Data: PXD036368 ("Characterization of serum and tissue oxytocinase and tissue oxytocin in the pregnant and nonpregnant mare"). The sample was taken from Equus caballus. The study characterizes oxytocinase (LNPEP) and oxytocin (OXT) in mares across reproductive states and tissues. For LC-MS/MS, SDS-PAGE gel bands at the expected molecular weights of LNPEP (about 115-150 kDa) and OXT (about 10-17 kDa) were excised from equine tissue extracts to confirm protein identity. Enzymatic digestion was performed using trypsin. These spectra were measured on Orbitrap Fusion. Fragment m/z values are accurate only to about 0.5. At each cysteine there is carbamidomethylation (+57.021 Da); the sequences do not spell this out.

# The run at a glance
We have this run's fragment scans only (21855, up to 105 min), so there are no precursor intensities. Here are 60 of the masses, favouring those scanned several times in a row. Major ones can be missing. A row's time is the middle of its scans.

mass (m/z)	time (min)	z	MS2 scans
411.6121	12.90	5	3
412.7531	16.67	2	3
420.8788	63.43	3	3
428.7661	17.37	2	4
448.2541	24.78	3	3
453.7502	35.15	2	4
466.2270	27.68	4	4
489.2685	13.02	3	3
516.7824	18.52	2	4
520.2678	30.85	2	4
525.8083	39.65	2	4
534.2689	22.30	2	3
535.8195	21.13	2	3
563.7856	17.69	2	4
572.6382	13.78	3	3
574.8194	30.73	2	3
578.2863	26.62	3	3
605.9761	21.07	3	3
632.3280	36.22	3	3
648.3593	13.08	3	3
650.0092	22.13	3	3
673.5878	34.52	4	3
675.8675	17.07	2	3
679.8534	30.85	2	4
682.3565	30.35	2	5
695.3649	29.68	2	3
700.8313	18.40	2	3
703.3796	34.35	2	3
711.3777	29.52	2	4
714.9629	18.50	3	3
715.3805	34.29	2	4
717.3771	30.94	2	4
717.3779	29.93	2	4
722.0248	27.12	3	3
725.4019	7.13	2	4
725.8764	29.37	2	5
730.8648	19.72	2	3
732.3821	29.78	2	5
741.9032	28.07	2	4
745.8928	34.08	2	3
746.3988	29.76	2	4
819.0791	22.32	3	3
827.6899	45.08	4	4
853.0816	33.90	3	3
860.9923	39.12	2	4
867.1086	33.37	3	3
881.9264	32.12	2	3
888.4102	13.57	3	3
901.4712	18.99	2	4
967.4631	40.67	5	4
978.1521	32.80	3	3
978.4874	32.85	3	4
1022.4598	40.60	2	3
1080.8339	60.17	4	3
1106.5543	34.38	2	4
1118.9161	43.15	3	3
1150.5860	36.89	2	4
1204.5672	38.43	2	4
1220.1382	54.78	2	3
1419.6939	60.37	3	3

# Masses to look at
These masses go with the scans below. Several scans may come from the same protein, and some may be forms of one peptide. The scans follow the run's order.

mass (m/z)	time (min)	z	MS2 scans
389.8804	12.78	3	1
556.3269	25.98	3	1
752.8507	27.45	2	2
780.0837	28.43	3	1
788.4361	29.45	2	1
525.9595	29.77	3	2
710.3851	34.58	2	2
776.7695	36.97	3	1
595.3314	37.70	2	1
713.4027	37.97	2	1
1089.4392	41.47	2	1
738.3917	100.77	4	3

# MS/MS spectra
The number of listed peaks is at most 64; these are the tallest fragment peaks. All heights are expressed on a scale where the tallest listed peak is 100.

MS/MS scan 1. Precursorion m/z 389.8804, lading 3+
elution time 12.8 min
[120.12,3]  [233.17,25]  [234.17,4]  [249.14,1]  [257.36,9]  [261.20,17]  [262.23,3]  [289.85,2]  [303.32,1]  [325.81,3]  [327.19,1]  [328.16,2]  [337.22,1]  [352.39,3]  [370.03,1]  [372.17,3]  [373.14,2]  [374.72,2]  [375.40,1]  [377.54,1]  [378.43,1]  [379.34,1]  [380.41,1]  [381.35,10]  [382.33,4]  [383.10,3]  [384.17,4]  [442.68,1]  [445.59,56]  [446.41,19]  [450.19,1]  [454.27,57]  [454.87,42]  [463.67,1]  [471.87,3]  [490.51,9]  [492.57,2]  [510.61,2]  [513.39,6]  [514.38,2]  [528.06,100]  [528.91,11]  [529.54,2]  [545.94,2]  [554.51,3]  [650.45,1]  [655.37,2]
Rank 1: IFQEHPLQR
Confidence: very high
Could also be: -
Peak labels:
[120.12,3](imm(F))  [233.17,25](a2)  [234.17,4](?)  [249.14,1](?)  [257.36,9](y4++)  [261.20,17](b2)  [262.23,3](?)  [289.85,2](?)  [303.32,1](?)  [325.81,3](y5++)  [327.19,1](?)  [328.16,2](?)  [337.22,1](?)  [352.39,3](y8+++)  [370.03,1](?)  [372.17,3](b3-NH3)  [373.14,2](?)  [374.72,2](?)  [375.40,1](?)  [377.54,1](?)  [378.43,1](?)  [379.34,1](?)  [380.41,1](?)  [381.35,10](y6-H2O++)  [382.33,4](?)  [383.10,3](?)  [384.17,4](prec-H2O+++)  [442.68,1](?)  [445.59,56](?)  [446.41,19](?)  [450.19,1](?)  [454.27,57](y7++)  [454.87,42](?)  [463.67,1](?)  [471.87,3](?)  [490.51,9](?)  [492.57,2](?)  [510.61,2](?)  [513.39,6](y4)  [514.38,2](y4 isotope)  [528.06,100](y8++)  [528.91,11](?)  [529.54,2](?)  [545.94,2](?)  [554.51,3](?)  [650.45,1](?)  [655.37,2](b5)

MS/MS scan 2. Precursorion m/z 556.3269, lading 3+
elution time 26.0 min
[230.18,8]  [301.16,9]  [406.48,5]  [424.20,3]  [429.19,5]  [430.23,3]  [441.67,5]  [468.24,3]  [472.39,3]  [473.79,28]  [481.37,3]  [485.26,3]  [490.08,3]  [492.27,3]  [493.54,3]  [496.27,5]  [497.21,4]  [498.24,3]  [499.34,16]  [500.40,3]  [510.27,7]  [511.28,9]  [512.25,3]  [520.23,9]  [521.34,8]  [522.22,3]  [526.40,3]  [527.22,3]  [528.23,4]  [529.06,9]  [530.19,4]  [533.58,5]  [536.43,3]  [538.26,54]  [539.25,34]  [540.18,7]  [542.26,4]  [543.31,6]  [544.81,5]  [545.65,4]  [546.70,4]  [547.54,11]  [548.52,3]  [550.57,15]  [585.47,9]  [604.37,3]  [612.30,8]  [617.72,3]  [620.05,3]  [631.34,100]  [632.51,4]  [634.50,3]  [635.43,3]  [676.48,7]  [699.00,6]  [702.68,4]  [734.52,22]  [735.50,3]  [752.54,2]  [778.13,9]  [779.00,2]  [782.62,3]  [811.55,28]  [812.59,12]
Rank 1: unknown

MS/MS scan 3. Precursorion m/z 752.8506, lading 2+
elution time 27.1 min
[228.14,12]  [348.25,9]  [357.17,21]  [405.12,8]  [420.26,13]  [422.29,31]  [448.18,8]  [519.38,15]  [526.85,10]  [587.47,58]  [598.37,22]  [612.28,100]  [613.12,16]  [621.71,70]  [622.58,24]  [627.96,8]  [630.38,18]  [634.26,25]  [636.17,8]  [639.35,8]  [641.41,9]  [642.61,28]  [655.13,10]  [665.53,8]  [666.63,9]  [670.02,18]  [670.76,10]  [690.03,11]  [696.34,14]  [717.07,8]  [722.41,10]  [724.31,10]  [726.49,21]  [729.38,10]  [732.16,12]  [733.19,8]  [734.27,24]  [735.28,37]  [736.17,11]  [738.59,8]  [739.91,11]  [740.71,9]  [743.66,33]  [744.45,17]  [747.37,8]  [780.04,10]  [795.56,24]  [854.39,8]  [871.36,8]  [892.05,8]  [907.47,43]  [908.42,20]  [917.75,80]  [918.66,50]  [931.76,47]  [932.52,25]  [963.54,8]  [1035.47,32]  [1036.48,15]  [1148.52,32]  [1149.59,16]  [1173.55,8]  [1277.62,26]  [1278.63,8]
Rank 1: NLELQCLDADDAK
Confidence: very high
Could also be: -
Peak labels:
[228.14,12](b2)  [348.25,9](?)  [357.17,21](b3)  [405.12,8](?)  [420.26,13](?)  [422.29,31](?)  [448.18,8](y4)  [519.38,15](y5)  [526.85,10](?)  [587.47,58](?)  [598.37,22](b5)  [612.28,100](?)  [613.12,16](?)  [621.71,70](?)  [622.58,24](?)  [627.96,8](?)  [630.38,18](?)  [634.26,25](y6)  [636.17,8](?)  [639.35,8](y11++)  [641.41,9](?)  [642.61,28](?)  [655.13,10](?)  [665.53,8](?)  [666.63,9](?)  [670.02,18](?)  [670.76,10](?)  [690.03,11](?)  [696.34,14](?)  [717.07,8](?)  [722.41,10](?)  [724.31,10](?)  [726.49,21](?)  [729.38,10](y7-H2O)  [732.16,12](?)  [733.19,8](?)  [734.27,24](?)  [735.28,37](?)  [736.17,11](?)  [738.59,8](?)  [739.91,11](?)  [740.71,9](?)  [743.66,33](prec-H2O++)  [744.45,17](?)  [747.37,8](y7)  [780.04,10](?)  [795.56,24](?)  [854.39,8](b7-NH3)  [871.36,8](b7)  [892.05,8](?)  [907.47,43](y8)  [908.42,20](y8 isotope)  [917.75,80](?)  [918.66,50](?)  [931.76,47](?)  [932.52,25](?)  [963.54,8](?)  [1035.47,32](y9)  [1036.48,15](y9 isotope)  [1148.52,32](y10)  [1149.59,16](y10 isotope)  [1173.55,8](?)  [1277.62,26](y11)  [1278.63,8](y11 isotope)

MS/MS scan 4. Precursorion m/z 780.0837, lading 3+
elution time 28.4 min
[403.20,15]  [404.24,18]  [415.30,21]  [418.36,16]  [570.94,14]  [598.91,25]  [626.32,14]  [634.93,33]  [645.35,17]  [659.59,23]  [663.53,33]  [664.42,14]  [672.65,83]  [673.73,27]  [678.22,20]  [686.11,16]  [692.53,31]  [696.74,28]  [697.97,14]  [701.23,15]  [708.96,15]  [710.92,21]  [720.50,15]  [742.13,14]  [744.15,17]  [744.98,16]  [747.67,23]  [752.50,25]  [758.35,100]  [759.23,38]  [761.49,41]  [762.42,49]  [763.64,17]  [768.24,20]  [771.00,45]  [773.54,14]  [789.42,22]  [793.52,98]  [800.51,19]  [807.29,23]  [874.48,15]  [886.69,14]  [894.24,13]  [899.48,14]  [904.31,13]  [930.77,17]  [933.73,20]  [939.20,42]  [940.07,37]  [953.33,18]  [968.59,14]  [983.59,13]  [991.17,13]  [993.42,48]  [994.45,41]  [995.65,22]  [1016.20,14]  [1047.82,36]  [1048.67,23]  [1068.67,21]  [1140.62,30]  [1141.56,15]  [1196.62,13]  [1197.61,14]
Rank 1: no confident match

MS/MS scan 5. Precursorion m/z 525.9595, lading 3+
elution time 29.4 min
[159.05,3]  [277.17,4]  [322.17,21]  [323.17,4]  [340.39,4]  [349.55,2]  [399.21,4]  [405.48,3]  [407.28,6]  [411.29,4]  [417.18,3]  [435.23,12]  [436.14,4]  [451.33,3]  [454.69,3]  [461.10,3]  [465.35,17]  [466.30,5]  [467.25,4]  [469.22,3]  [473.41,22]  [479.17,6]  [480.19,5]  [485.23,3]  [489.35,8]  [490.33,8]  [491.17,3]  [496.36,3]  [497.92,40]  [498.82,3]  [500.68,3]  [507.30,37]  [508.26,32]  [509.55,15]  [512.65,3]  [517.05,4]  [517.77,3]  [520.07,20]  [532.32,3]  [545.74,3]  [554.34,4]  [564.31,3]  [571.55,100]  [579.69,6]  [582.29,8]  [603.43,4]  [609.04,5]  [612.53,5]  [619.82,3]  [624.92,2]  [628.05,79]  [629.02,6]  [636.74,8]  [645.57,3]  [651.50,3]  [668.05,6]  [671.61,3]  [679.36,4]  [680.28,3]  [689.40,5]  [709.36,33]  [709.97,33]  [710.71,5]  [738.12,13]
Rank 1: TGYLFGGLVHDIKR
Confidence: very high
Could also be: -
Peak labels:
[159.05,3](b2)  [277.17,4](?)  [322.17,21](b3)  [323.17,4](?)  [340.39,4](?)  [349.55,2](?)  [399.21,4](?)  [405.48,3](?)  [407.28,6](?)  [411.29,4](?)  [417.18,3](?)  [435.23,12](b4)  [436.14,4](b4 isotope)  [451.33,3](?)  [454.69,3](?)  [461.10,3](?)  [465.35,17](?)  [466.30,5](?)  [467.25,4](?)  [469.22,3](?)  [473.41,22](y12+++)  [479.17,6](?)  [480.19,5](?)  [485.23,3](?)  [489.35,8](?)  [490.33,8](?)  [491.17,3](?)  [496.36,3](?)  [497.92,40](y9++)  [498.82,3](?)  [500.68,3](?)  [507.30,37](?)  [508.26,32](?)  [509.55,15](?)  [512.65,3](?)  [517.05,4](?)  [517.77,3](?)  [520.07,20](prec-H2O+++)  [532.32,3](?)  [545.74,3](?)  [554.34,4](?)  [564.31,3](?)  [571.55,100](y10++)  [579.69,6](?)  [582.29,8](b5)  [603.43,4](?)  [609.04,5](?)  [612.53,5](?)  [619.82,3](?)  [624.92,2](?)  [628.05,79](y11++)  [629.02,6](?)  [636.74,8](?)  [645.57,3](?)  [651.50,3](?)  [668.05,6](?)  [671.61,3](?)  [679.36,4](?)  [680.28,3](?)  [689.40,5](?)  [709.36,33](y12++)  [709.97,33](?)  [710.71,5](?)  [738.12,13](y13++)

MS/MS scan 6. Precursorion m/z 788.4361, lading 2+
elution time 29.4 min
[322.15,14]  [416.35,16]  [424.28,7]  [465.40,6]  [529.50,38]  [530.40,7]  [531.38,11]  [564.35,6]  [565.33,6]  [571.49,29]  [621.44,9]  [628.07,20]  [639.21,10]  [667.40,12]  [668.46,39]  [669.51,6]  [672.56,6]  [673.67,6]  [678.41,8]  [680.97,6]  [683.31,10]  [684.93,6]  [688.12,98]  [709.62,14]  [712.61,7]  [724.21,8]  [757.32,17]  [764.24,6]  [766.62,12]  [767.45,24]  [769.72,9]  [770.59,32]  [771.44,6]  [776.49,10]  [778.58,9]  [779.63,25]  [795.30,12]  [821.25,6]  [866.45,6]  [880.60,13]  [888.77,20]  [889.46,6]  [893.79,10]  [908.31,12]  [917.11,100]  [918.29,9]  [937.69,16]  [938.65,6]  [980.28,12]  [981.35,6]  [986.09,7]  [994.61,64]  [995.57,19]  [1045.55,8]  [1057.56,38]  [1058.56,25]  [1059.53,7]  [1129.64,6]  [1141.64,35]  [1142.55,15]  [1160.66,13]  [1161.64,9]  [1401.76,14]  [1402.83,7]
The same neutral mass as scan 5, in a different charge state and at about the same time. Shared peaks include that scan's b3, y10++, y11++ and y12++.
Rank 1: TGYLFGGLVHDIKR
Confidence: very high
Could also be: -
Peak labels:
[322.15,14](b3)  [416.35,16](y3)  [424.28,7](?)  [465.40,6](?)  [529.50,38](?)  [530.40,7](?)  [531.38,11](y4)  [564.35,6](b5-H2O)  [565.33,6](b5-NH3)  [571.49,29](y10++)  [621.44,9](b6-H2O)  [628.07,20](y11++)  [639.21,10](b6)  [667.40,12](?)  [668.46,39](y5)  [669.51,6](y5 isotope)  [672.56,6](?)  [673.67,6](?)  [678.41,8](b7-H2O)  [680.97,6](?)  [683.31,10](?)  [684.93,6](?)  [688.12,98](?)  [709.62,14](y12++)  [712.61,7](?)  [724.21,8](?)  [757.32,17](?)  [764.24,6](?)  [766.62,12](?)  [767.45,24](y6)  [769.72,9](?)  [770.59,32](?)  [771.44,6](?)  [776.49,10](?)  [778.58,9](?)  [779.63,25](prec-H2O++)  [795.30,12](?)  [821.25,6](?)  [866.45,6](?)  [880.60,13](y7)  [888.77,20](?)  [889.46,6](?)  [893.79,10](?)  [908.31,12](?)  [917.11,100](?)  [918.29,9](?)  [937.69,16](y8)  [938.65,6](y8 isotope)  [980.28,12](?)  [981.35,6](?)  [986.09,7](?)  [994.61,64](y9)  [995.57,19](y9 isotope)  [1045.55,8](b10)  [1057.56,38](?)  [1058.56,25](?)  [1059.53,7](?)  [1129.64,6](?)  [1141.64,35](y10)  [1142.55,15](y10 isotope)  [1160.66,13](b11)  [1161.64,9](b11 isotope)  [1401.76,14](b13)  [1402.83,7](b13 isotope)

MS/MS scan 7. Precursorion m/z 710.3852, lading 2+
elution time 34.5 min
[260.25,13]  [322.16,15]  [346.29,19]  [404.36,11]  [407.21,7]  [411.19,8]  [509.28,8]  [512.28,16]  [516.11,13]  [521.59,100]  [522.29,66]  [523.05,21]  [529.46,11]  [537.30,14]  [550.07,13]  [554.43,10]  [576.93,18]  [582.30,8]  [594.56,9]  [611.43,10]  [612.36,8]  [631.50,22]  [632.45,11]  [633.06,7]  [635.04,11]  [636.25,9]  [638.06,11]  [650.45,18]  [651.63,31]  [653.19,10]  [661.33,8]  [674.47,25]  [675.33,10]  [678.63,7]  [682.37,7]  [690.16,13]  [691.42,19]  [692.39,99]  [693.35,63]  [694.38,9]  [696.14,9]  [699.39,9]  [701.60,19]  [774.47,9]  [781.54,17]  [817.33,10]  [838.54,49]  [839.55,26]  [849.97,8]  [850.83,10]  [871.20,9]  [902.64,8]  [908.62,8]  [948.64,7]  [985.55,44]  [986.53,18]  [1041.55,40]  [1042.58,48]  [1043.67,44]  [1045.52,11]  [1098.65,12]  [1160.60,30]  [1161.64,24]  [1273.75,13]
Relative to scan 5, the neutral mass is about 156.10 Da lighter. Recurring here: that scan's b3 and b5. Shifted by that mass, divided by the ion's charge: that scan's y11++ to 550.07 (y10++ here), y12++ to 631.50 (y11++ here).
Rank 1: TGYLFGGLVHDIK
Confidence: very high
Could also be: -
Peak labels:
[260.25,13](y2)  [322.16,15](b3)  [346.29,19](?)  [404.36,11](?)  [407.21,7](a4)  [411.19,8](?)  [509.28,8](?)  [512.28,16](y4)  [516.11,13](?)  [521.59,100](?)  [522.29,66](?)  [523.05,21](?)  [529.46,11](?)  [537.30,14](?)  [550.07,13](y10++)  [554.43,10](?)  [576.93,18](?)  [582.30,8](b5)  [594.56,9](?)  [611.43,10](y5)  [612.36,8](?)  [631.50,22](y11++)  [632.45,11](?)  [633.06,7](?)  [635.04,11](?)  [636.25,9](?)  [638.06,11](?)  [650.45,18](?)  [651.63,31](?)  [653.19,10](?)  [661.33,8](?)  [674.47,25](?)  [675.33,10](?)  [678.63,7](?)  [682.37,7](?)  [690.16,13](?)  [691.42,19](?)  [692.39,99](?)  [693.35,63](?)  [694.38,9](?)  [696.14,9](?)  [699.39,9](?)  [701.60,19](prec-H2O++)  [774.47,9](?)  [781.54,17](y7)  [817.33,10](?)  [838.54,49](y8)  [839.55,26](y8 isotope)  [849.97,8](?)  [850.83,10](?)  [871.20,9](?)  [902.64,8](?)  [908.62,8](b9)  [948.64,7](?)  [985.55,44](y9)  [986.53,18](y9 isotope)  [1041.55,40](?)  [1042.58,48](?)  [1043.67,44](?)  [1045.52,11](b10)  [1098.65,12](y10)  [1160.60,30](b11)  [1161.64,24](b11 isotope)  [1273.75,13](b12)

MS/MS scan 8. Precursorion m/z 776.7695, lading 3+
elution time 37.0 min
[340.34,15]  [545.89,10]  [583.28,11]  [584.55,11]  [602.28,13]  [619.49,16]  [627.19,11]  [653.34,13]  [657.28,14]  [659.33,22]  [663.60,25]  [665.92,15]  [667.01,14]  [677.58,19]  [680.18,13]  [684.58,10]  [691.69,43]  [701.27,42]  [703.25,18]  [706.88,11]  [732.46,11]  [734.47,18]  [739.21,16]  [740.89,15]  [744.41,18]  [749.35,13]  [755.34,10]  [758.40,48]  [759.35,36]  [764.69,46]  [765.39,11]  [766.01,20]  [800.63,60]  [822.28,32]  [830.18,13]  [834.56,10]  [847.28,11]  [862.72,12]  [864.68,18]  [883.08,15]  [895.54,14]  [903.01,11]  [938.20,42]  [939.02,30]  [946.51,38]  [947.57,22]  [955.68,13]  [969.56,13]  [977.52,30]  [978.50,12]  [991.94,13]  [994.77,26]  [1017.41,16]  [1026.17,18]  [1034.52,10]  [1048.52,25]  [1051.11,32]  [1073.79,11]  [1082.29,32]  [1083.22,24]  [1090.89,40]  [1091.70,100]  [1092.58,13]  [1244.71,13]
Rank 1: ILLLFKPQQYHPDVPYVTR picked at isotope +1
Confidence: very high
Could also be: -
Peak labels:
[340.34,15](b3)  [545.89,10](?)  [583.28,11](?)  [584.55,11](?)  [602.28,13](?)  [619.49,16](?)  [627.19,11](?)  [653.34,13](?)  [657.28,14](?)  [659.33,22](?)  [663.60,25](y16+++)  [665.92,15](?)  [667.01,14](?)  [677.58,19](?)  [680.18,13](?)  [684.58,10](?)  [691.69,43](b11++)  [701.27,42](y17+++)  [703.25,18](?)  [706.88,11](?)  [732.46,11](?)  [734.47,18](y6)  [739.21,16](?)  [740.89,15](?)  [744.41,18](?)  [749.35,13](?)  [755.34,10](?)  [758.40,48](?)  [759.35,36](?)  [764.69,46](?)  [765.39,11](?)  [766.01,20](?)  [800.63,60](y13++)  [822.28,32](?)  [830.18,13](?)  [834.56,10](?)  [847.28,11](b14++)  [862.72,12](?)  [864.68,18](y14++)  [883.08,15](?)  [895.54,14](b15++)  [903.01,11](?)  [938.20,42](y15++)  [939.02,30](?)  [946.51,38](y8)  [947.57,22](y8 isotope)  [955.68,13](?)  [969.56,13](?)  [977.52,30](b16++)  [978.50,12](?)  [991.94,13](?)  [994.77,26](y16++)  [1017.41,16](?)  [1026.17,18](?)  [1034.52,10](?)  [1048.52,25](?)  [1051.11,32](y17++)  [1073.79,11](?)  [1082.29,32](?)  [1083.22,24](?)  [1090.89,40](?)  [1091.70,100](?)  [1092.58,13](?)  [1244.71,13](b10)

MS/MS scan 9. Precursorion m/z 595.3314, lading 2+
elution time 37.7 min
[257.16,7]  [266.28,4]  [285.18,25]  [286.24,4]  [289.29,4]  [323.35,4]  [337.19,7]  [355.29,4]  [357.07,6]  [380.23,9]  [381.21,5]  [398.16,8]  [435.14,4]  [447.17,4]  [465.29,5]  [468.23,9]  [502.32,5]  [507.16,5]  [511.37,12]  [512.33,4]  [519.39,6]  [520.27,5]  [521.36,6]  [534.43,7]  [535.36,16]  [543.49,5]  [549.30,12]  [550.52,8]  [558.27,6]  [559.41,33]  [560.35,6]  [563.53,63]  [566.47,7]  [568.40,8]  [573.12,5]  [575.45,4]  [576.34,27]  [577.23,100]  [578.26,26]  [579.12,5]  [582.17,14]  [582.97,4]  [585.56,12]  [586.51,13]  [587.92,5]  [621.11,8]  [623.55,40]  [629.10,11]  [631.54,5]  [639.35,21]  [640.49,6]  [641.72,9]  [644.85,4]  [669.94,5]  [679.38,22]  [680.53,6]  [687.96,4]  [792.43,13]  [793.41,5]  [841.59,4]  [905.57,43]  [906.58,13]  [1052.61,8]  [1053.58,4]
Rank 1: HFLLPM[Oxidation]IFR
Confidence: very high
Could also be: -
Peak labels:
[257.16,7](a2)  [266.28,4](?)  [285.18,25](b2)  [286.24,4](?)  [289.29,4](?)  [323.35,4](?)  [337.19,7](?)  [355.29,4](?)  [357.07,6](?)  [380.23,9](b3-H2O)  [381.21,5](?)  [398.16,8](b3)  [435.14,4](?)  [447.17,4](?)  [465.29,5](?)  [468.23,9](?)  [502.32,5](?)  [507.16,5](?)  [511.37,12](b4)  [512.33,4](b4 isotope)  [519.39,6](?)  [520.27,5](?)  [521.36,6](?)  [534.43,7](?)  [535.36,16](?)  [543.49,5](?)  [549.30,12](?)  [550.52,8](?)  [558.27,6](?)  [559.41,33](?)  [560.35,6](?)  [563.53,63](?)  [566.47,7](?)  [568.40,8](?)  [573.12,5](?)  [575.45,4](?)  [576.34,27](?)  [577.23,100](?)  [578.26,26](?)  [579.12,5](?)  [582.17,14](?)  [582.97,4](?)  [585.56,12](?)  [586.51,13](prec-H2O++)  [587.92,5](?)  [621.11,8](?)  [623.55,40](?)  [629.10,11](?)  [631.54,5](?)  [639.35,21](?)  [640.49,6](?)  [641.72,9](?)  [644.85,4](?)  [669.94,5](?)  [679.38,22](y5)  [680.53,6](y5 isotope)  [687.96,4](?)  [792.43,13](y6)  [793.41,5](y6 isotope)  [841.59,4](?)  [905.57,43](y7)  [906.58,13](y7 isotope)  [1052.61,8](y8)  [1053.58,4](y8 isotope)

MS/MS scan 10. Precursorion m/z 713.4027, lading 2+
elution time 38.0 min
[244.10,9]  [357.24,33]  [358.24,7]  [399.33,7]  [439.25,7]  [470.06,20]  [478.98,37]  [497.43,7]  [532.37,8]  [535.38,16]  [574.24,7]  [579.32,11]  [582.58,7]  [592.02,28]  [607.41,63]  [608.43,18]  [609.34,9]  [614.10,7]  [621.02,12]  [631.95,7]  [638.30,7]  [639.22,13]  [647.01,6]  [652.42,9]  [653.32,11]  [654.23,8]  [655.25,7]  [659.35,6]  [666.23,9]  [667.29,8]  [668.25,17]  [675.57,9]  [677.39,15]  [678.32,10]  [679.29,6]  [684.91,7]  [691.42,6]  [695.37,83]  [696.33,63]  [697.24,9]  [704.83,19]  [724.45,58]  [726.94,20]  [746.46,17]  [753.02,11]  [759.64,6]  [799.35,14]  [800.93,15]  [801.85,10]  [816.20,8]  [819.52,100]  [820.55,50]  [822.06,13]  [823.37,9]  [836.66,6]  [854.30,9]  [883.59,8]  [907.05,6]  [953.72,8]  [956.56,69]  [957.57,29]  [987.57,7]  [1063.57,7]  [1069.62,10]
Rank 1: GWLIHPLGLYTR
Confidence: very high
Could also be: -
Peak labels:
[244.10,9](b2)  [357.24,33](b3)  [358.24,7](b3 isotope)  [399.33,7](?)  [439.25,7](y3)  [470.06,20](?)  [478.98,37](y8++)  [497.43,7](?)  [532.37,8](?)  [535.38,16](y9++ or y4-NH3)  [574.24,7](?)  [579.32,11](a5)  [582.58,7](?)  [592.02,28](y10++)  [607.41,63](b5)  [608.43,18](b5 isotope)  [609.34,9](y5)  [614.10,7](?)  [621.02,12](?)  [631.95,7](?)  [638.30,7](?)  [639.22,13](?)  [647.01,6](?)  [652.42,9](?)  [653.32,11](?)  [654.23,8](?)  [655.25,7](?)  [659.35,6](?)  [666.23,9](?)  [667.29,8](?)  [668.25,17](?)  [675.57,9](?)  [677.39,15](?)  [678.32,10](?)  [679.29,6](?)  [684.91,7](y11++)  [691.42,6](?)  [695.37,83](?)  [696.33,63](?)  [697.24,9](?)  [704.83,19](?)  [724.45,58](?)  [726.94,20](?)  [746.46,17](?)  [753.02,11](?)  [759.64,6](?)  [799.35,14](?)  [800.93,15](?)  [801.85,10](?)  [816.20,8](?)  [819.52,100](y7)  [820.55,50](y7 isotope)  [822.06,13](?)  [823.37,9](?)  [836.66,6](?)  [854.30,9](?)  [883.59,8](?)  [907.05,6](?)  [953.72,8](?)  [956.56,69](y8)  [957.57,29](y8 isotope)  [987.57,7](b9)  [1063.57,7](?)  [1069.62,10](y9)

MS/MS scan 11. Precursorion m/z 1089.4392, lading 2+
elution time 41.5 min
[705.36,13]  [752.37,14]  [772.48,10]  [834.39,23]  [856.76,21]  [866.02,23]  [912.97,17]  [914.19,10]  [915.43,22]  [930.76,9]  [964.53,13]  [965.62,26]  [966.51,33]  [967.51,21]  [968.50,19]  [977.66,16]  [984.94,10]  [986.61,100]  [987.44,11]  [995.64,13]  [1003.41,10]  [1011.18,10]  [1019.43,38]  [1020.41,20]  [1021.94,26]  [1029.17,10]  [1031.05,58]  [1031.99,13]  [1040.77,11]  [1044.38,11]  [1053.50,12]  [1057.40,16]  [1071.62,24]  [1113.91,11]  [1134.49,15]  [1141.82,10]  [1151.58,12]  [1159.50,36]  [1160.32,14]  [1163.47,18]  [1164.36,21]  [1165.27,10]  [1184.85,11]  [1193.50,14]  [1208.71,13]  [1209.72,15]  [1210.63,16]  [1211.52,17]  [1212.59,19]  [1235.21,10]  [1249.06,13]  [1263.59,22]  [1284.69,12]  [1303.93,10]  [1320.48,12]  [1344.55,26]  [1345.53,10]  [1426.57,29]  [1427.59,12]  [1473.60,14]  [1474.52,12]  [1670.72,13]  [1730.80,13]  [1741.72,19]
Rank 1: AIFDEEEGQDEYDEATM[Oxidation]AV
Confidence: high
Could also be: -
Peak labels:
[705.36,13](b6)  [752.37,14](y7)  [772.48,10](?)  [834.39,23](b7)  [856.76,21](?)  [866.02,23](?)  [912.97,17](?)  [914.19,10](?)  [915.43,22](y8)  [930.76,9](?)  [964.53,13](?)  [965.62,26](?)  [966.51,33](?)  [967.51,21](?)  [968.50,19](?)  [977.66,16](?)  [984.94,10](?)  [986.61,100](?)  [987.44,11](?)  [995.64,13](?)  [1003.41,10](?)  [1011.18,10](?)  [1019.43,38](b9)  [1020.41,20](b9 isotope)  [1021.94,26](?)  [1029.17,10](?)  [1031.05,58](?)  [1031.99,13](?)  [1040.77,11](?)  [1044.38,11](y9)  [1053.50,12](?)  [1057.40,16](?)  [1071.62,24](?)  [1113.91,11](?)  [1134.49,15](b10)  [1141.82,10](?)  [1151.58,12](?)  [1159.50,36](y10)  [1160.32,14](y10 isotope)  [1163.47,18](?)  [1164.36,21](?)  [1165.27,10](?)  [1184.85,11](?)  [1193.50,14](?)  [1208.71,13](?)  [1209.72,15](?)  [1210.63,16](?)  [1211.52,17](?)  [1212.59,19](?)  [1235.21,10](?)  [1249.06,13](?)  [1263.59,22](b11)  [1284.69,12](?)  [1303.93,10](?)  [1320.48,12](?)  [1344.55,26](y12)  [1345.53,10](y12 isotope)  [1426.57,29](b12)  [1427.59,12](b12 isotope)  [1473.60,14](y13)  [1474.52,12](y13 isotope)  [1670.72,13](b14)  [1730.80,13](?)  [1741.72,19](b15)

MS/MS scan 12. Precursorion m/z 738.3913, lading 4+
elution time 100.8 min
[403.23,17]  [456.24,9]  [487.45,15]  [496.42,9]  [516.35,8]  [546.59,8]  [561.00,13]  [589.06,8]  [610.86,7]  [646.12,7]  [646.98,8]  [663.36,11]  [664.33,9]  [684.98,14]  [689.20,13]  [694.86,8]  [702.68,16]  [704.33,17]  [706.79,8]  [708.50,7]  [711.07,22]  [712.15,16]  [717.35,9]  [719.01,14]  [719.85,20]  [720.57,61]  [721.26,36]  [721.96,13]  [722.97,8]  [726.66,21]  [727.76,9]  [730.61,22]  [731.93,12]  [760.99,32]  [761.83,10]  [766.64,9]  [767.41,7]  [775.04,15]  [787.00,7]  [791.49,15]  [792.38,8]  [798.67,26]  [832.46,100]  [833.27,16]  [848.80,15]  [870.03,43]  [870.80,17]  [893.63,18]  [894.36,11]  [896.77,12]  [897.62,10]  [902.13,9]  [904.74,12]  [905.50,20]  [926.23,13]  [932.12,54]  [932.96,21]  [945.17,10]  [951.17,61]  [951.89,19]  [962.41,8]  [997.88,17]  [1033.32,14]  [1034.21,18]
Rank 1: SRIQVRLGEHNIDVLEGNEQFINAAK
Confidence: high
Could also be: -
Peak labels:
[403.23,17](y4)  [456.24,9](?)  [487.45,15](?)  [496.42,9](?)  [516.35,8](y5)  [546.59,8](?)  [561.00,13](?)  [589.06,8](b10++)  [610.86,7](y11++)  [646.12,7](?)  [646.98,8](?)  [663.36,11](y6)  [664.33,9](?)  [684.98,14](?)  [689.20,13](?)  [694.86,8](?)  [702.68,16](b12++)  [704.33,17](?)  [706.79,8](?)  [708.50,7](?)  [711.07,22](?)  [712.15,16](?)  [717.35,9](?)  [719.01,14](?)  [719.85,20](?)  [720.57,61](?)  [721.26,36](?)  [721.96,13](?)  [722.97,8](?)  [726.66,21](?)  [727.76,9](?)  [730.61,22](?)  [731.93,12](?)  [760.99,32](?)  [761.83,10](?)  [766.64,9](?)  [767.41,7](?)  [775.04,15](?)  [787.00,7](?)  [791.49,15](y7)  [792.38,8](y7 isotope)  [798.67,26](?)  [832.46,100](?)  [833.27,16](?)  [848.80,15](?)  [870.03,43](?)  [870.80,17](?)  [893.63,18](?)  [894.36,11](?)  [896.77,12](?)  [897.62,10](?)  [902.13,9](?)  [904.74,12](?)  [905.50,20](?)  [926.23,13](?)  [932.12,54](?)  [932.96,21](?)  [945.17,10](?)  [951.17,61](?)  [951.89,19](?)  [962.41,8](?)  [997.88,17](?)  [1033.32,14](?)  [1034.21,18](?)

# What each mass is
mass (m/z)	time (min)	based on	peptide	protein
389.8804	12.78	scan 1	IFQEHPLQR	SLC4A1
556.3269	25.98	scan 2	unassigned	-
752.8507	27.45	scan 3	NLELQCLDADDAK	SLC4A1
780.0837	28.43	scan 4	unassigned	-
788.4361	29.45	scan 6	TGYLFGGLVHDIKR	SLC4A1
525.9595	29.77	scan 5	TGYLFGGLVHDIKR	SLC4A1
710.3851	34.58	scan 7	TGYLFGGLVHDIK	SLC4A1
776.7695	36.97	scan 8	ILLLFKPQQYHPDVPYVTR picked at isotope +1	SLC4A1
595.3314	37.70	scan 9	HFLLPM[Oxidation]IFR	SLC4A1
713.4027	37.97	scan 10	GWLIHPLGLYTR	SLC4A1
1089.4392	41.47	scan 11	AIFDEEEGQDEYDEATM[Oxidation]AV	SLC4A1
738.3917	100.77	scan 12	SRIQVRLGEHNIDVLEGNEQFINAAK	Trypsin (P00761) of Sus scrofa, a contaminant

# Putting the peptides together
- Scans 1, 3, 5, 6, 7, 8, 9, 10 and 11: 8 peptides of Anion exchange protein (SLC4A1, Q2Z1P9). These scans cover residues 398-411, 566-574, 670-681, 831-849 and 894-934 of its 934 residues.